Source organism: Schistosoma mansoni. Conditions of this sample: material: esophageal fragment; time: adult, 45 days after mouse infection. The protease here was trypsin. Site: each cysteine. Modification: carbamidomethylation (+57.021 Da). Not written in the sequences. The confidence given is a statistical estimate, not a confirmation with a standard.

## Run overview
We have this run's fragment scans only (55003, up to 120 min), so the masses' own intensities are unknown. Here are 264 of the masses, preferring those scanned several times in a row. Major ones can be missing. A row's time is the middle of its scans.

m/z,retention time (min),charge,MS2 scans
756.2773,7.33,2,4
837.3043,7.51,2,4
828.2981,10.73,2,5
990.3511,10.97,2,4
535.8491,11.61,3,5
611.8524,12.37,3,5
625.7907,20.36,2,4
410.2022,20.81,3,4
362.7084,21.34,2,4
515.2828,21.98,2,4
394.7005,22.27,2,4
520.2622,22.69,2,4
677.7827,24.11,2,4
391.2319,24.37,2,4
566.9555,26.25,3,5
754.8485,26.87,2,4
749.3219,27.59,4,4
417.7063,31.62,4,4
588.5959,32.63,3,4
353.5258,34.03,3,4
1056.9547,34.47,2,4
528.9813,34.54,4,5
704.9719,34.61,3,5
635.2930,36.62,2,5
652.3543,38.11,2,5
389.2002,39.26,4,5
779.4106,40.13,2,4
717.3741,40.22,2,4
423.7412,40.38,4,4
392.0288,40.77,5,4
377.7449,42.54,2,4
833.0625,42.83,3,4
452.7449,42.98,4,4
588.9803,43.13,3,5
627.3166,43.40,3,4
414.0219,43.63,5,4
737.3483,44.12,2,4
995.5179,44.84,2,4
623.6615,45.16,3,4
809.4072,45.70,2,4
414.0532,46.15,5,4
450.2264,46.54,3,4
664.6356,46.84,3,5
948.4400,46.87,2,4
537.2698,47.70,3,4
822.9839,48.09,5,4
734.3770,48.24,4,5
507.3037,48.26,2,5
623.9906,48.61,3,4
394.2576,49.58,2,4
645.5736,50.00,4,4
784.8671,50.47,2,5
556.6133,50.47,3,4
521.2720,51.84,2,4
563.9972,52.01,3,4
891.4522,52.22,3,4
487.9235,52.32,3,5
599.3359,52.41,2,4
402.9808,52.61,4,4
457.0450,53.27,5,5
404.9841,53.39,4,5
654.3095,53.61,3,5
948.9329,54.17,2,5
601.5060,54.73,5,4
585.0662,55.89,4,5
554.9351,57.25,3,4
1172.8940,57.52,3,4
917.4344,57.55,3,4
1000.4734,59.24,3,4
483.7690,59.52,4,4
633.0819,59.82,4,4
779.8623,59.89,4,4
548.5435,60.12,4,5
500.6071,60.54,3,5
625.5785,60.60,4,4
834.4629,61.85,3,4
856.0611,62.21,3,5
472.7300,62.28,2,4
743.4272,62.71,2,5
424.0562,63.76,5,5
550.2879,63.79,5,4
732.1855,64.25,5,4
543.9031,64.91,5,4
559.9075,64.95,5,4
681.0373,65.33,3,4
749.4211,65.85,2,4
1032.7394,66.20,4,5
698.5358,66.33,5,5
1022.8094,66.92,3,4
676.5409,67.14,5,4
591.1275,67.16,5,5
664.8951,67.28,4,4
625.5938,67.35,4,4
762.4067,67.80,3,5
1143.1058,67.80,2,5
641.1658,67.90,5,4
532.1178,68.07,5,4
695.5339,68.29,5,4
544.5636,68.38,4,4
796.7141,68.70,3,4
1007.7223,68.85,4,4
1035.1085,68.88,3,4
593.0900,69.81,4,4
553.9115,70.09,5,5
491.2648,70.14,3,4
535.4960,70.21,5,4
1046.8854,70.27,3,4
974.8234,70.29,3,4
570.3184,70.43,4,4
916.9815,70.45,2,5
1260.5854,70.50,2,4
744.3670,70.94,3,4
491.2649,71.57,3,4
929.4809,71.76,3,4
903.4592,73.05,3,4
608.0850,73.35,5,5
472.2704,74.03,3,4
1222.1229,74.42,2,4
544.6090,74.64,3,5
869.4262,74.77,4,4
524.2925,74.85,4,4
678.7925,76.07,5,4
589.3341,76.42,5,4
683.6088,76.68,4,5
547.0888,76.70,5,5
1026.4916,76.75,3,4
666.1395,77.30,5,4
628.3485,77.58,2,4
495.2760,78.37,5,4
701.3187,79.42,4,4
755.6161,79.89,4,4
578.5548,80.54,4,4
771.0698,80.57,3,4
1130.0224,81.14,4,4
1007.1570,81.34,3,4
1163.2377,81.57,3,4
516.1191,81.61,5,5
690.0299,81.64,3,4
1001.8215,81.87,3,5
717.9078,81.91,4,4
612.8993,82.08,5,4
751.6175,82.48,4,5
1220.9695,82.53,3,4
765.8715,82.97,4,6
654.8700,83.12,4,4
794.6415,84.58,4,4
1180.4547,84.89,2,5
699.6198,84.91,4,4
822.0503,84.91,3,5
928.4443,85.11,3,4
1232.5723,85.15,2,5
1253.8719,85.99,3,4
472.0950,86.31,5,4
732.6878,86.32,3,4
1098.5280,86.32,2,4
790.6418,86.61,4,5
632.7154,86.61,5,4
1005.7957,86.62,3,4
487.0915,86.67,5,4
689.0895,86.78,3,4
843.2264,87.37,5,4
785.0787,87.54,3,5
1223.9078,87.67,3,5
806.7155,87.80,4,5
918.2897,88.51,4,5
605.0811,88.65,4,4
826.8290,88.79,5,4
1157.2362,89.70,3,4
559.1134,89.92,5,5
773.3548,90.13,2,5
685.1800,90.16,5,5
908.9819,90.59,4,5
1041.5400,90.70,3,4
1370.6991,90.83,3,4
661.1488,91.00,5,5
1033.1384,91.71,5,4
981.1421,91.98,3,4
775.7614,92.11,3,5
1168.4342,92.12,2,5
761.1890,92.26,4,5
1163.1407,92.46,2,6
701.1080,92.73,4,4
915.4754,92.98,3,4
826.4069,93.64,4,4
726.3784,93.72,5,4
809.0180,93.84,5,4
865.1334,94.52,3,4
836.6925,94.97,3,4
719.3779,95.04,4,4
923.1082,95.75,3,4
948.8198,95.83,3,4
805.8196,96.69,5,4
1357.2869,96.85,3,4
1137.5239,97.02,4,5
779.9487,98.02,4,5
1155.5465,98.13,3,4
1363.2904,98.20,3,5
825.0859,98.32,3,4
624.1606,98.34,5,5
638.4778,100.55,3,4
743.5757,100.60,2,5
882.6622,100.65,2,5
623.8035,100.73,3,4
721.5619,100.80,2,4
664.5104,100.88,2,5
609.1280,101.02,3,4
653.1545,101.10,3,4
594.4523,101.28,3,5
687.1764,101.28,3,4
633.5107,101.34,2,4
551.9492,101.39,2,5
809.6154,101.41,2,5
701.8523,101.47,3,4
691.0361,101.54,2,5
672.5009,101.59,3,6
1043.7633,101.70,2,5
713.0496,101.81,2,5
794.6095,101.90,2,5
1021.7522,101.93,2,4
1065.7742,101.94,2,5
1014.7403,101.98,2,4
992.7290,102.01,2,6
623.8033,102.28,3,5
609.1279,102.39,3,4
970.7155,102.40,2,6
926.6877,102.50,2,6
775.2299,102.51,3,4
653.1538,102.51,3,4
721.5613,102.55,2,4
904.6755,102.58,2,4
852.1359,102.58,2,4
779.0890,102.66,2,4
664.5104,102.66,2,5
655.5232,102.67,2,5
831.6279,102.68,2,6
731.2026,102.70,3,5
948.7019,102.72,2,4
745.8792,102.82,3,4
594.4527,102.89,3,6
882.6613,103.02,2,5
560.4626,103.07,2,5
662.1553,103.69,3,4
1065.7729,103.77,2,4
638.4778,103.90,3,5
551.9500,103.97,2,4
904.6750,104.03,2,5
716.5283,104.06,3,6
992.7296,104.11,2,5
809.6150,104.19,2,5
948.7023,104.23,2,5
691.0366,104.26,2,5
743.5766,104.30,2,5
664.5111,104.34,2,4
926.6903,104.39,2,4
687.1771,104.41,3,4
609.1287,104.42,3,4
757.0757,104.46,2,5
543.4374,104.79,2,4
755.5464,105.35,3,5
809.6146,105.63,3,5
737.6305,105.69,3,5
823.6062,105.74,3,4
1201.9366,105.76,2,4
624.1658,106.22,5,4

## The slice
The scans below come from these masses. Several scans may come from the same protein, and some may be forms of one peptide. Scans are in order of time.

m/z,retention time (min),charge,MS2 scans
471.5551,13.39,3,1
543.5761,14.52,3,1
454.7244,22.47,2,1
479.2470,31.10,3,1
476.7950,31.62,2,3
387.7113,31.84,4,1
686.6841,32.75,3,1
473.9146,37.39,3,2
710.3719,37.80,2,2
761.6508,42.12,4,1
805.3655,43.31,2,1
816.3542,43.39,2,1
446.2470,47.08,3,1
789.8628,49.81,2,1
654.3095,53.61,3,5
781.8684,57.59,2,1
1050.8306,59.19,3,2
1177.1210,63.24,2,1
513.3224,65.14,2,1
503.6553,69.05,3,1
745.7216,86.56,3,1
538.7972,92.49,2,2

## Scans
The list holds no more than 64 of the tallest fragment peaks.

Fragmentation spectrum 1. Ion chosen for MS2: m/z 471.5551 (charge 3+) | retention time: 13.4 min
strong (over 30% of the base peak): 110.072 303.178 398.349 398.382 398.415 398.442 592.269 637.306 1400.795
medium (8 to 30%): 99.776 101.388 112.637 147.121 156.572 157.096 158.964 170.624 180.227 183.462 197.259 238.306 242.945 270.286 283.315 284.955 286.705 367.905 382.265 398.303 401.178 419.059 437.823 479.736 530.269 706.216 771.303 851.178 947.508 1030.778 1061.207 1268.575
Candidate sequences: {"ERDVHPSSSDQR": 0.90}
Explained peaks:
110.07,imm H
303.18,y2
401.18,b3
592.27,y5
637.31,b5

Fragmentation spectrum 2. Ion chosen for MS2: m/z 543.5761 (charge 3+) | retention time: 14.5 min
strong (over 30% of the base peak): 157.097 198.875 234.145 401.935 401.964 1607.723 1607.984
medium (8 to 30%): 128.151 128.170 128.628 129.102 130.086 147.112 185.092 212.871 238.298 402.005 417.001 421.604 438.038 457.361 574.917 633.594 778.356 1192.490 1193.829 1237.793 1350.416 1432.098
Candidate sequences: {"SPTQDNAHEDSNVSK": 0.90}
Explained peaks:
129.10,y1-H2O
130.09,y1-NH3
147.11,y1
157.10,a2
185.09,b2
234.15,y2
778.36,y7

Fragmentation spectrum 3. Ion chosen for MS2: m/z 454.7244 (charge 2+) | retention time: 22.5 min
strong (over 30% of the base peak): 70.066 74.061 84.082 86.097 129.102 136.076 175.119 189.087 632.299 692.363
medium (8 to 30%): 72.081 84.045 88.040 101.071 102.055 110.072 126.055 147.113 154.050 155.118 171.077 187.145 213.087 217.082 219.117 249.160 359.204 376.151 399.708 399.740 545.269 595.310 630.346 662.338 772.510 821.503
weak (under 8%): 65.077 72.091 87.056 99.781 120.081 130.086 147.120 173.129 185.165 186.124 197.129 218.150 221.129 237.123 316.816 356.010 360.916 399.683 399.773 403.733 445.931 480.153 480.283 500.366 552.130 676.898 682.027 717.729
Candidate sequences: {"SEPDYVAK": 0.90}
Explained peaks:
70.07,imm P
72.08,imm V
84.05,imm E-H2O
84.08,imm K-NH3
88.04,imm D
102.06,imm E
129.10,y1-H2O
130.09,y1-NH3
136.08,imm Y
147.11,y1
189.09,a2
217.08,b2
218.15,y2
376.15,internal PDY
480.28,y4
595.31,y5
692.36,y6

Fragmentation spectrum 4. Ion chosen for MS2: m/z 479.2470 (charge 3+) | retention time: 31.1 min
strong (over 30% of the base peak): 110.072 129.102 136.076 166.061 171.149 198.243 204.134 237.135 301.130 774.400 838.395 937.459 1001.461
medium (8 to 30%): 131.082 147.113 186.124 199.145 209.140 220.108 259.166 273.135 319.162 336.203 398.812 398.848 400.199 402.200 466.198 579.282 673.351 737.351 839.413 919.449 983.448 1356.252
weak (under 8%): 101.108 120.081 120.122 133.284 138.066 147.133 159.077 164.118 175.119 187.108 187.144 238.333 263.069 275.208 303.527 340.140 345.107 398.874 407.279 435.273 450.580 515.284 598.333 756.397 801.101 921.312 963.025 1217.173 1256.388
Candidate sequences: {"VVVHYTGTLM[Oxidation]DGK": 0.99}
Explained peaks:
101.11,imm K
110.07,imm H
129.10,y1-H2O
131.08,internal TG-CO
136.08,imm Y
147.11,y1
159.08,internal TG
171.15,a2
186.12,y2-H2O
187.11,y2-NH3
199.15,b2
204.13,y2
209.14,internal VH-CO
237.14,internal VH
263.07,internal M[Oxidation]D
273.14,internal HY-CO
301.13,internal HY
319.16,y3
336.20,internal VVH
400.20,internal VHY
402.20,y4-CH4SO
407.28,a4
435.27,b4
466.20,y4
515.28,y5-CH4SO
579.28,y5
598.33,b5
673.35,y7-CH4SO
737.35,y7
774.40,y8-CH4SO
838.40,y8
937.46,y9-CH4SO
983.45,y9-H2O
1001.46,y9

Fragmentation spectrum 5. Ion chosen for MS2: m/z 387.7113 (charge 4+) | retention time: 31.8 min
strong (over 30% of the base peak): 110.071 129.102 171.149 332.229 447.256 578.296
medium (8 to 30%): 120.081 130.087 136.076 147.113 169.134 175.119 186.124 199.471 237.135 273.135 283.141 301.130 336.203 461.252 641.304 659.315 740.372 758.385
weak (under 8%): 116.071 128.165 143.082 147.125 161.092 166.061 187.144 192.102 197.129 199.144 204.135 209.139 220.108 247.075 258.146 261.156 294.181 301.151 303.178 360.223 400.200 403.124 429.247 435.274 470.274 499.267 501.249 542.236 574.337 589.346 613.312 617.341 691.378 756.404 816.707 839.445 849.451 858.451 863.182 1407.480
Compared with scan 4, this peptide measures about 112.10 Da heavier. Recurring here: that scan's b2, b4 and y1. Moved by the same mass: scan 4's y4 to 578.30 (y5 here), y5 to 691.38 (y6 here), y7 to 849.45 (y8 here).
Candidate sequences: {"VVVHYTGTLMDGKK": 0.99}
Explained peaks:
110.07,imm H
129.10,y1-H2O
130.09,y1-NH3
136.08,imm Y
147.11,y1
171.15,a2
186.12,internal GK
199.14,b2
209.14,internal VH-CO
237.14,internal VH
247.08,internal MD
273.14,internal HY-CO
301.13,internal HY
301.15,internal DGK
332.23,y3
336.20,internal VVH
400.20,internal VHY
429.25,y4-H2O
435.27,b4
447.26,y4
499.27,internal VVHY
501.25,internal VHYT
578.30,y5
691.38,y6
756.40,b7
839.45,b8-H2O
849.45,y8

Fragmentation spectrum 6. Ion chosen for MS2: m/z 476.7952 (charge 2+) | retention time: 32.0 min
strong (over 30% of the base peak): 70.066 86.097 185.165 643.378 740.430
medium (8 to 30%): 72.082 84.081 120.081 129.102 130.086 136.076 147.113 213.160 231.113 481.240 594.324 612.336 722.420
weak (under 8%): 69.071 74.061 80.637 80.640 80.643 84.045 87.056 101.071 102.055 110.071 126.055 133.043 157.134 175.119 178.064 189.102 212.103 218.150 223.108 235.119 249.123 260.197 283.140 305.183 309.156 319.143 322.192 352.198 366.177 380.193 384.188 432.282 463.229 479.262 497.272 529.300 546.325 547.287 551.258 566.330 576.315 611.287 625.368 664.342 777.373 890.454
Candidate sequences: {"VIPPNATLK": 0.99}
Explained peaks:
70.07,imm P
72.08,imm V
74.06,imm T
84.08,imm K-NH3
86.10,imm L/I
87.06,imm N
129.10,y1-H2O
130.09,y1-NH3
147.11,y1
185.17,a2
212.10,internal PN
213.16,b2
260.20,y2
283.14,internal PNA
309.16,internal PPN
322.19,y6++
380.19,internal PPNA
384.19,internal PNAT
432.28,y4
481.24,internal PPNAT
497.27,internal PNATL
529.30,y5-NH3
546.33,y5
594.32,internal PPNATL
625.37,y6-H2O
643.38,y6
722.42,y7-H2O
740.43,y7

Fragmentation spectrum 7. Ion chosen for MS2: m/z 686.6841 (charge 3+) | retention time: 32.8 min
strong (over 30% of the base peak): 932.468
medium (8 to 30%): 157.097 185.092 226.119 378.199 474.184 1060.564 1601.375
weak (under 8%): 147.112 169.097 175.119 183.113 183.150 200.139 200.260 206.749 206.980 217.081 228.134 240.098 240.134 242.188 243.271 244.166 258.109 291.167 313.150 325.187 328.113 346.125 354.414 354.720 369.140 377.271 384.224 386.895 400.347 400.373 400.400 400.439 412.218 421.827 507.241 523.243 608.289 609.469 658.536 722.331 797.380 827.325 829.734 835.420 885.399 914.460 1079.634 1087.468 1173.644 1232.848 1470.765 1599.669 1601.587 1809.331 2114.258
Candidate sequences: {"SPQVSEEQIKPLNTESGSK": 0.99}
Explained peaks:
147.11,y1
157.10,a2
185.09,b2
200.14,internal QV-CO
217.08,internal SE
226.12,internal PQ
228.13,internal QV
240.10,internal EQ-H2O
242.19,internal IK
258.11,internal EQ
291.17,y3
313.15,b3
325.19,internal PQV
328.11,internal SEE-H2O
346.13,internal SEE
378.20,y4
384.22,a4
412.22,b4
474.18,internal SEEQ
507.24,y5
608.29,y6
722.33,y7
835.42,y8
885.40,b8
914.46,y9-H2O
932.47,y9
1060.56,y10
1173.64,y11

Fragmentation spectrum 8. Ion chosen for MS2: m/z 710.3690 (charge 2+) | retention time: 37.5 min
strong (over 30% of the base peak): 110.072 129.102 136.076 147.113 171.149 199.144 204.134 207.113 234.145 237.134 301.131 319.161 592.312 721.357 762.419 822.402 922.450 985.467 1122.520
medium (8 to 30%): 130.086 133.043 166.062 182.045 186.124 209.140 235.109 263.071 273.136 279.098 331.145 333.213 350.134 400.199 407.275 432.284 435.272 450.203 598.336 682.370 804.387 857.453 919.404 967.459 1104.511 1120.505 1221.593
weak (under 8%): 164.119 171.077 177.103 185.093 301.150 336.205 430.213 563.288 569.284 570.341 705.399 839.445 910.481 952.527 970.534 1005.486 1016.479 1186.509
Compared with scan 4, the neutral mass is about 16.00 Da lighter. Shared peaks include that scan's b2, b4, b5, y1, y2 and y3. Shifted by that mass: scan 4's y4 to 450.20, y5 to 563.29, y7 to 721.36, y8 to 822.40, y9 to 985.47.
Candidate sequences: {"VVVHYTGTLMDGK": 0.99}
Explained peaks:
110.07,imm H
129.10,y1-H2O
130.09,y1-NH3
136.08,imm Y
147.11,y1
171.15,a2
186.12,y2-H2O
199.14,b2
204.13,y2
209.14,internal VH-CO
237.13,internal VH
273.14,internal HY-CO
301.13,internal HY
301.15,y3-H2O
319.16,y3
336.21,internal VVH
400.20,internal VHY
407.28,a4
435.27,b4
450.20,y4
563.29,y5
570.34,a5
598.34,b5
721.36,y7
804.39,y8-H2O
822.40,y8
839.45,b8-H2O
857.45,b8
952.53,b9-H2O
967.46,y9-H2O
970.53,b9
985.47,y9
1104.51,y10-H2O
1122.52,y10
1221.59,y11

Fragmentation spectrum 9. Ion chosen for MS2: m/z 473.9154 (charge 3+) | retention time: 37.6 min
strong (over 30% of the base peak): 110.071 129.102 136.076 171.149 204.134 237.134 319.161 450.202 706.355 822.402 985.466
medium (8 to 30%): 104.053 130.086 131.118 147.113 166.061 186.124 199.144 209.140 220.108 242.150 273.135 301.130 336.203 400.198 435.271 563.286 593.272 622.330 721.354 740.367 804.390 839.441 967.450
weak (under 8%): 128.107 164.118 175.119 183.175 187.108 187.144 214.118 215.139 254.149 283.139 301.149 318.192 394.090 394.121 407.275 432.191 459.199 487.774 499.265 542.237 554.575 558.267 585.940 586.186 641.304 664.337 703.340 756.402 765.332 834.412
Same neutral mass as scan 8, in a different charge state and at about the same time. Shared peaks include that scan's y1, y2, y3, y4, y5, y7, y8 and y9.
Candidate sequences: {"VVVHYTGTLMDGK": 0.98}
Explained peaks:
104.05,imm M
110.07,imm H
129.10,y1-H2O
130.09,y1-NH3
136.08,imm Y
147.11,y1
171.15,a2
186.12,y2-H2O
187.11,y2-NH3
187.14,internal TL-CO
199.14,b2
204.13,y2
209.14,internal VH-CO
215.14,internal TL
237.13,internal VH
273.14,internal HY-CO
301.13,internal HY
301.15,y3-H2O
319.16,y3
336.20,internal VVH
400.20,internal VHY
407.28,a4
432.19,y4-H2O
435.27,b4
450.20,y4
459.20,internal HYTG
499.27,internal VVHY
563.29,y5
664.34,y6
703.34,y7-H2O
721.35,y7
756.40,b7
804.39,y8-H2O
822.40,y8
839.44,b8-H2O
967.45,y9-H2O
985.47,y9

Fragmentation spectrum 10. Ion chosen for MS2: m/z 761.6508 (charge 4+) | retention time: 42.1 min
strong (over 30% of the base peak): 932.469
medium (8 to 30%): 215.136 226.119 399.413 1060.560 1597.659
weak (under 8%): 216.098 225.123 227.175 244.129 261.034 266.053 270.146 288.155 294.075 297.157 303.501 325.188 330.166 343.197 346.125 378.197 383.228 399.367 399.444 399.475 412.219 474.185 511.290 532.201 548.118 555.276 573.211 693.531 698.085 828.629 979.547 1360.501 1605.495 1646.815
Against scan 7, the neutral mass is about 985.54 Da heavier. The peaks in common include scan 7's y4, y9 and y10.
Candidate sequences: {"TLQSVTIDKSPQVSEEQIKPLNTESGSK": 0.60}
Explained peaks:
215.14,b2
216.10,internal QS
226.12,internal PQ
244.13,internal DK
270.15,internal SVT-H2O
288.16,internal SVT
325.19,b3-H2O
330.17,internal TID
343.20,b3
346.13,internal SEE
378.20,y4
412.22,b4-H2O
474.19,internal SEEQ
511.29,b5-H2O
555.28,internal PLNTE
932.47,y9
1060.56,y10
1646.82,y15

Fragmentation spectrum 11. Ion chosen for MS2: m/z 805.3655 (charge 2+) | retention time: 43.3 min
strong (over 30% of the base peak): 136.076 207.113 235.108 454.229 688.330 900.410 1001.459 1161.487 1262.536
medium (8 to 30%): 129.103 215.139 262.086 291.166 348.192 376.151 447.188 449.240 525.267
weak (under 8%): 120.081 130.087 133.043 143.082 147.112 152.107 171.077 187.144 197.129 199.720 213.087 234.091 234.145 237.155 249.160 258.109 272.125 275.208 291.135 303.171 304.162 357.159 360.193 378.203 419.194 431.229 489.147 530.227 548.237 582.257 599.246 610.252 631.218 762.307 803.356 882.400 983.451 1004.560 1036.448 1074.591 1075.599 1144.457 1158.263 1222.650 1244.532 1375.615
Candidate sequences: {"AYLTCTPDYAYGSK": 0.99}
Explained peaks:
129.10,y1-H2O
130.09,y1-NH3
133.04,imm C(cam)
136.08,imm Y
147.11,y1
187.14,internal LT-CO
197.13,internal LT-H2O
207.11,a2
213.09,internal PD
215.14,internal LT
234.09,internal TC-CO
234.15,y2
235.11,b2
262.09,internal TC
291.17,y3
348.19,b3
360.19,internal YLT-H2O
376.15,internal PDY
378.20,internal YLT
431.23,b4-H2O
447.19,internal PDYA
449.24,b4
454.23,y4
525.27,y5
610.25,internal PDYAY
688.33,y6
803.36,y7
882.40,y8-H2O
900.41,y8
983.45,y9-H2O
1001.46,y9
1144.46,y10-NH3
1161.49,y10
1244.53,y11-H2O
1262.54,y11
1375.62,y12

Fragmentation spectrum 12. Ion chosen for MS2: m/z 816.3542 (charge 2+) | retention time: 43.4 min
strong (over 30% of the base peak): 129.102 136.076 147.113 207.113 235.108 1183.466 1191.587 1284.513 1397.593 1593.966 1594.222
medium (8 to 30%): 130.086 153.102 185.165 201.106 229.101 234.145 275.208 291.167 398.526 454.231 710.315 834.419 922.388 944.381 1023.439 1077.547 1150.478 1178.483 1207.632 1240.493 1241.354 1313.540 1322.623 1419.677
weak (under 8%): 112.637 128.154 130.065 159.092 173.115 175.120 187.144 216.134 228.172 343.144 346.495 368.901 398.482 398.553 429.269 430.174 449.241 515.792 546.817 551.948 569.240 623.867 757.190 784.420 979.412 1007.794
Against scan 11, this peptide measures about 21.98 Da heavier. Recurring here: that scan's b2, b4, y1, y2, y3 and y4. Shifted by that mass: that scan's y8 to 922.39, y9 to 1023.44, y10 to 1183.47, y11 to 1284.51, y12 to 1397.59.
Candidate sequences: {"AYLTCTPDYAYGSK plus a sodium ion in place of a proton (+21.982 Da), site not determined": 0.90}
Explained peaks:
129.10,y1-H2O
130.09,y1-NH3
136.08,imm Y
147.11,y1
207.11,a2
216.13,y2-H2O
234.15,y2
235.11,b2
291.17,y3
449.24,b4
454.23,y4
710.32,b6
922.39,y8
944.38,b8
1023.44,y9
1150.48,a10
1178.48,b10
1183.47,y10
1284.51,y11
1397.59,y12

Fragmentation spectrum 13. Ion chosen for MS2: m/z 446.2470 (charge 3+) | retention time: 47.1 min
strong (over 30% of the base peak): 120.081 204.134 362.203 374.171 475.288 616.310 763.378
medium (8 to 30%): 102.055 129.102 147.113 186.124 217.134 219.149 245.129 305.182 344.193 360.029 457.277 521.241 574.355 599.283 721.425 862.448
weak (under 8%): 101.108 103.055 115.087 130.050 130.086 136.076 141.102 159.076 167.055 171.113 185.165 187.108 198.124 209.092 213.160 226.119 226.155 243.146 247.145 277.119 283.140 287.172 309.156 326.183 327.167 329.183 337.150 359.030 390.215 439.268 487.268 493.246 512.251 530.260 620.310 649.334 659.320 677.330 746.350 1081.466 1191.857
Candidate sequences: {"NKPFEFVIGTGK": 0.99}
Explained peaks:
101.11,imm K
102.06,imm E
120.08,imm F
129.10,y1-H2O
130.09,y1-NH3
147.11,y1
159.08,internal GT
171.11,internal IG
185.17,internal VI-CO
186.12,y2-H2O
187.11,y2-NH3
204.13,y2
213.16,internal VI
217.13,internal PF-CO
219.15,internal FV-CO
226.12,b2-NH3
226.16,internal KP
243.15,b2
245.13,internal PF
247.15,internal FV
277.12,internal FE
287.17,y3-H2O
305.18,y3
329.18,internal IGTG
344.19,y4-H2O
362.20,y4
374.17,internal PFE
457.28,y5-H2O
475.29,y5
487.27,b4
521.24,internal PFEF
574.36,y6
599.28,b5-NH3
616.31,b5
620.31,internal PFEFV
721.43,y7
746.35,b6-NH3
763.38,b6
862.45,b7

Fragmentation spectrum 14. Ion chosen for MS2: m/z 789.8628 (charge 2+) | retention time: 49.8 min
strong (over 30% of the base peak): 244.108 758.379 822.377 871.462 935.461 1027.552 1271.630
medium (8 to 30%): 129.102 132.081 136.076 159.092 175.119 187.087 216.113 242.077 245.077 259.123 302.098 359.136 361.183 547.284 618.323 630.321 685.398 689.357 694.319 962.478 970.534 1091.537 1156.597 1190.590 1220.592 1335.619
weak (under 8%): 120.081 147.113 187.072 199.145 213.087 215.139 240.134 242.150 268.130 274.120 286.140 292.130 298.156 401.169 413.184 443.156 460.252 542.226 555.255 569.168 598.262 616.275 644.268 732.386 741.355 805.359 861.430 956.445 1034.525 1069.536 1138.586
Candidate sequences: {"GWDEGVIQM[Oxidation]SVGER": 0.99}
Explained peaks:
159.09,imm W
175.12,y1
216.11,a2
244.11,b2
268.13,internal EGV-H2O
286.14,internal EGV
302.10,internal DEG
359.14,b3
361.18,y3
401.17,internal DEGV
460.25,y4
547.28,y5
616.28,a6
630.32,y6-CH4SO
644.27,b6
694.32,y6
758.38,y7-CH4SO
822.38,y7
871.46,y8-CH4SO
935.46,y8
970.53,y9-CH4SO
1027.55,y10-CH4SO
1034.53,y9
1156.60,y11-CH4SO
1220.59,y11
1271.63,y12-CH4SO
1335.62,y12

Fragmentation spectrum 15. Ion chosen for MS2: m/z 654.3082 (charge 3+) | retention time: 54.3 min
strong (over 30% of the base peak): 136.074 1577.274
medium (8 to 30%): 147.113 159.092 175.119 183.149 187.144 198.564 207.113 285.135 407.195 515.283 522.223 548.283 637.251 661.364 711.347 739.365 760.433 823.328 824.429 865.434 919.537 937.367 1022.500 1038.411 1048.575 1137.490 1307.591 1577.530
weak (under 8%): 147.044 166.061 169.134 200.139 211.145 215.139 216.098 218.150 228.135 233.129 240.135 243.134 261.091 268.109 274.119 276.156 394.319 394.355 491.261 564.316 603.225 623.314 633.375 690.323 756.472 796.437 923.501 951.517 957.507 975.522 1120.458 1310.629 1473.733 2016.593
Candidate sequences: not identified

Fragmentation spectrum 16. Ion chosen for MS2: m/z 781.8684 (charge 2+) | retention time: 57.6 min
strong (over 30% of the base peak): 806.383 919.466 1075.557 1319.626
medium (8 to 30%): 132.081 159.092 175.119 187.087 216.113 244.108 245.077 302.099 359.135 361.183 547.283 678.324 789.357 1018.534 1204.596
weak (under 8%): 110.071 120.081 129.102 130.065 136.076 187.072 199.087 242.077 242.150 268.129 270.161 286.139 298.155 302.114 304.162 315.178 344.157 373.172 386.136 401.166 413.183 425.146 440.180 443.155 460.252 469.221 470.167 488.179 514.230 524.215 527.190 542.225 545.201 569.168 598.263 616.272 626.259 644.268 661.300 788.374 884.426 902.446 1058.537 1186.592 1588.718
Against scan 14, this peptide measures about 15.99 Da lighter. Recurring here: scan 14's b2, b3, b6, y1, y3, y4 and y5. Shifted by that mass: that scan's y6 to 678.32, y7 to 806.38, y8 to 919.47, y9 to 1018.53, y11 to 1204.60.
Candidate sequences: {"GWDEGVIQMSVGER": 0.99}
Explained peaks:
159.09,imm W
175.12,y1
187.07,internal EG
216.11,a2
242.15,internal IQ
244.11,b2
245.08,internal DE
268.13,internal EGV-H2O
286.14,internal EGV
302.10,internal DEG
302.11,internal WD
304.16,y2
344.16,y3-NH3
359.14,b3
361.18,y3
373.17,internal SVGE
401.17,internal DEGV
460.25,y4
470.17,b4-H2O
488.18,b4
527.19,b5-H2O
545.20,b5
547.28,y5
616.27,a6
626.26,b6-H2O
644.27,b6
661.30,y6-NH3
678.32,y6
788.37,y7-H2O
789.36,y7-NH3
806.38,y7
902.45,y8-NH3
919.47,y8
1018.53,y9
1058.54,y10-NH3
1075.56,y10
1186.59,y11-H2O
1204.60,y11
1319.63,y12

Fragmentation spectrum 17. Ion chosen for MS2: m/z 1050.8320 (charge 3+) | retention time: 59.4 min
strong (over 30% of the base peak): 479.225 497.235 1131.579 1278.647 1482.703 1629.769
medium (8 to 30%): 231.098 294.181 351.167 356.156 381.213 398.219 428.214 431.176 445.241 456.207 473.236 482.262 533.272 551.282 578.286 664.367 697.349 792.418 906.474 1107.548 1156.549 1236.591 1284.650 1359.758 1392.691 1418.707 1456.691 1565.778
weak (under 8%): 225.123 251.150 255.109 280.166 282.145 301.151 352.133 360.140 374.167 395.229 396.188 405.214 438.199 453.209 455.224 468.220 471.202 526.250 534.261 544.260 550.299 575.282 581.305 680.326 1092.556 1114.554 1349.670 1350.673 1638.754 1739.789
Candidate sequences: {"TEEALVPCNVDKDASTAIESDITLSTNEK": 0.90}
Explained peaks:
231.10,b2
360.14,b3
431.18,b4
473.24,y4-H2O
526.25,b5-H2O
544.26,b5
578.29,y5
792.42,y7
1107.55,y10
1236.59,y11
1349.67,y12
1350.67,y12 isotope
1629.77,b15
Probably mixed in: ATSNVFGM[Oxidation]FPQNQIQEFK/2 at m/z 1051.50, with y2 294.18, b4 374.17, y4 551.28, y5 664.37, y9 1131.58, y10 1278.65, y12 1482.70

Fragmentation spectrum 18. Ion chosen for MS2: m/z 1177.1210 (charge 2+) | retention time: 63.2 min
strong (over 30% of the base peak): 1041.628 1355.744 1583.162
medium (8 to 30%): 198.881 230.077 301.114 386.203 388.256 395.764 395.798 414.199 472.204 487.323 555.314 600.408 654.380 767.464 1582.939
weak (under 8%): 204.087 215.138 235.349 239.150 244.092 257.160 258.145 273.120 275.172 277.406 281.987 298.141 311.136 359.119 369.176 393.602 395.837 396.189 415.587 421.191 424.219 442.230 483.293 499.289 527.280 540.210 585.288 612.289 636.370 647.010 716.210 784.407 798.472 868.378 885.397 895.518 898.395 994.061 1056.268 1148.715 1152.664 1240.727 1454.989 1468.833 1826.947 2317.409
Candidate sequences: {"GGDAILDDQIDAQPSGSIIVLQK": 0.99}
Explained peaks:
230.08,b3
244.09,internal DQ
257.16,y2-H2O
258.15,y2-NH3
273.12,a4
275.17,y2
301.11,b4
359.12,internal DDQ
386.20,a5
388.26,y3
396.19,b5-H2O
414.20,b5
442.23,internal PSGSI
472.20,internal LDDQ
487.32,y4
499.29,a6
527.28,b6
555.31,internal PSGSII
600.41,y5
885.40,b9
1041.63,y10
1152.66,y11-NH3
1240.73,y12
1355.74,y13
1468.83,y14
1826.95,y17

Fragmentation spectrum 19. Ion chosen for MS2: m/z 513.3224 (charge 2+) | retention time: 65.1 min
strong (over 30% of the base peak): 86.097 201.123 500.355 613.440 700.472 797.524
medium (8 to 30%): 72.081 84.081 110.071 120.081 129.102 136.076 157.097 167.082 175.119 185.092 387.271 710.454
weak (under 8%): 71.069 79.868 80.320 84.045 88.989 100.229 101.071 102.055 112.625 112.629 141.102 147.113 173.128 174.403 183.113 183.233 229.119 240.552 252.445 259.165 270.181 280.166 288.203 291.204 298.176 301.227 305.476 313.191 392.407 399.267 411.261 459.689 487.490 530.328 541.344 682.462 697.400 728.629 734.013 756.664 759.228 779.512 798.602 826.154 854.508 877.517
Candidate sequences: {"DLPSIIVLR": 0.99}
Explained peaks:
72.08,imm V
86.10,imm L/I
157.10,internal PS-CO
167.08,internal PS-H2O
175.12,y1
185.09,internal PS
201.12,a2
229.12,b2
288.20,y2
298.18,a3
387.27,y3
399.27,y7++
411.26,internal LPSI
500.36,y4
613.44,y5
682.46,y6-H2O
700.47,y6
779.51,y7-H2O
797.52,y7

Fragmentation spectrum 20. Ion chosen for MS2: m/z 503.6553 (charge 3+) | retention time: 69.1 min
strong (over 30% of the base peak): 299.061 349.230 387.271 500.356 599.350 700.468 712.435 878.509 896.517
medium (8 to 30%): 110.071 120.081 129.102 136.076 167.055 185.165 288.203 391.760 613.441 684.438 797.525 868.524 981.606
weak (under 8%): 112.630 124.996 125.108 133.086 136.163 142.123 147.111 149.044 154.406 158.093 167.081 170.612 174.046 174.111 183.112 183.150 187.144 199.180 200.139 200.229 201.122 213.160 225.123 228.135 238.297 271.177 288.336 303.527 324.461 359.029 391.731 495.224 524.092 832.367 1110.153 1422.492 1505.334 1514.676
Against scan 19, this peptide measures about 483.31 Da heavier. Recurring here: that scan's y2, y3, y4, y5, y6 and y7. Moved by the same mass: scan 19's b2 to 712.44 (b6 here).
Candidate sequences: {"LTLRDLPSIIVLR": 0.99}
Explained peaks:
158.09,y1-NH3
183.11,internal SI-H2O
185.17,internal IV-CO
187.14,a2
201.12,internal SI
213.16,internal IV
271.18,y2-NH3
288.20,y2
387.27,y3
500.36,y4
599.35,b5
613.44,y5
684.44,a6
700.47,y6
712.44,b6
797.53,y7
868.52,a8
878.51,b8-H2O
896.52,b8

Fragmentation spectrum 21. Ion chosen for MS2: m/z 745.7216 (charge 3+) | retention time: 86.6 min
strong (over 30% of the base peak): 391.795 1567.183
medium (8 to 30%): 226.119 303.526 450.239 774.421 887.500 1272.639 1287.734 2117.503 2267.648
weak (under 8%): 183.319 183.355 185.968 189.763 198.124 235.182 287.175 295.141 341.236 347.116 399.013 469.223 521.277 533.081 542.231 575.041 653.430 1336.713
Candidate sequences: not identified

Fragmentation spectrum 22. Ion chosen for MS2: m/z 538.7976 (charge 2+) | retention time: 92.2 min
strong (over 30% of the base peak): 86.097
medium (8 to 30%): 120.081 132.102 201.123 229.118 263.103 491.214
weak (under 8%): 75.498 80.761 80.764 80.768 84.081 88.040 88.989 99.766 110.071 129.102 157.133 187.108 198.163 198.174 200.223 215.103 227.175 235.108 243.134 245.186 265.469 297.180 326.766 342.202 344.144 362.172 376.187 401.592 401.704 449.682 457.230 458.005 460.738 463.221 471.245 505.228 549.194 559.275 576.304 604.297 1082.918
Candidate sequences: {"FDVELIDIL": 0.99}
Explained peaks:
86.10,imm L/I
88.04,imm D
120.08,imm F
132.10,y1
187.11,internal DV-CO
201.12,internal VE-CO
215.10,internal DV
227.18,y2-H2O
229.12,internal VE
235.11,a2
243.13,internal EL
245.19,y2
263.10,b2
342.20,y3-H2O
344.14,internal DVE
362.17,b3
457.23,internal DVEL
463.22,a4
471.25,internal ELID
491.21,b4
576.30,a5
604.30,b5

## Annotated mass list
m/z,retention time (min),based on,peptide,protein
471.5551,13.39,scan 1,ERDVHPSSSDQR,Putative p30 dbc protein (A0A3Q0KUN0)
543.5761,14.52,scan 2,SPTQDNAHEDSNVSK,Putative p30 dbc protein (A0A3Q0KUN0)
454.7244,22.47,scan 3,SEPDYVAK,Putative p30 dbc protein (A0A3Q0KUN0)
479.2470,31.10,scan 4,VVVHYTGTLM[Oxidation]DGK,peptidylprolyl isomerase (Q8MTB4)
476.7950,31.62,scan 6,VIPPNATLK,peptidylprolyl isomerase (Q8MTB4)
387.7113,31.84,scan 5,VVVHYTGTLMDGKK,peptidylprolyl isomerase (Q8MTB4)
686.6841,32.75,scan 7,SPQVSEEQIKPLNTESGSK,Putative p30 dbc protein (A0A3Q0KUN0)
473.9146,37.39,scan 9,VVVHYTGTLMDGK,peptidylprolyl isomerase (Q8MTB4)
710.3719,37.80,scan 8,VVVHYTGTLMDGK,peptidylprolyl isomerase (Q8MTB4)
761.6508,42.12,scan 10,TLQSVTIDKSPQVSEEQIKPLNTESGSK (uncertain),"Putative p30 dbc protein (A0A3Q0KUN0), if the peptide is right"
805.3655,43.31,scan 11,AYLTCTPDYAYGSK,peptidylprolyl isomerase (Q8MTB4)
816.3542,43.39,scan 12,AYLTCTPDYAYGSK with a sodium ion in place of a proton (+21.982 Da) (unlocalised),peptidylprolyl isomerase (Q8MTB4)
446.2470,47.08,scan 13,NKPFEFVIGTGK,peptidylprolyl isomerase (Q8MTB4)
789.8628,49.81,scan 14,GWDEGVIQM[Oxidation]SVGER,peptidylprolyl isomerase (Q8MTB4)
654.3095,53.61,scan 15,unknown,-
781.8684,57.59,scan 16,GWDEGVIQMSVGER,peptidylprolyl isomerase (Q8MTB4)
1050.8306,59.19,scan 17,TEEALVPCNVDKDASTAIESDITLSTNEK,Putative p30 dbc protein (A0A3Q0KUN0)
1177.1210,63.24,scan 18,GGDAILDDQIDAQPSGSIIVLQK,Putative p30 dbc protein (A0A3Q0KUN0)
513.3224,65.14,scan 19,DLPSIIVLR,Putative p30 dbc protein (A0A3Q0KUN0)
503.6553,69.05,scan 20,LTLRDLPSIIVLR,Putative p30 dbc protein (A0A3Q0KUN0)
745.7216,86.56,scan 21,unknown,-
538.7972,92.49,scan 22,FDVELIDIL,peptidylprolyl isomerase (Q8MTB4)

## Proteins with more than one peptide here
- Scans 1, 2, 3, 7, 17, 18, 19 and 20: 8 peptides of Putative p30 dbc protein (A0A3Q0KUN0). These scans cover residues 106-117, 464-478, 613-631, 639-651, 721-728, 844-866 and 1066-1094 of its 1107 residues. Scan 10 may belong here too.
- Scans 4, 5, 6, 8, 9, 11, 12, 13, 14, 16 and 22: 7 peptides of peptidylprolyl isomerase (Q8MTB4). These scans cover residues 23-36, 44-55, 59-86 and 91-108 of its 108 residues.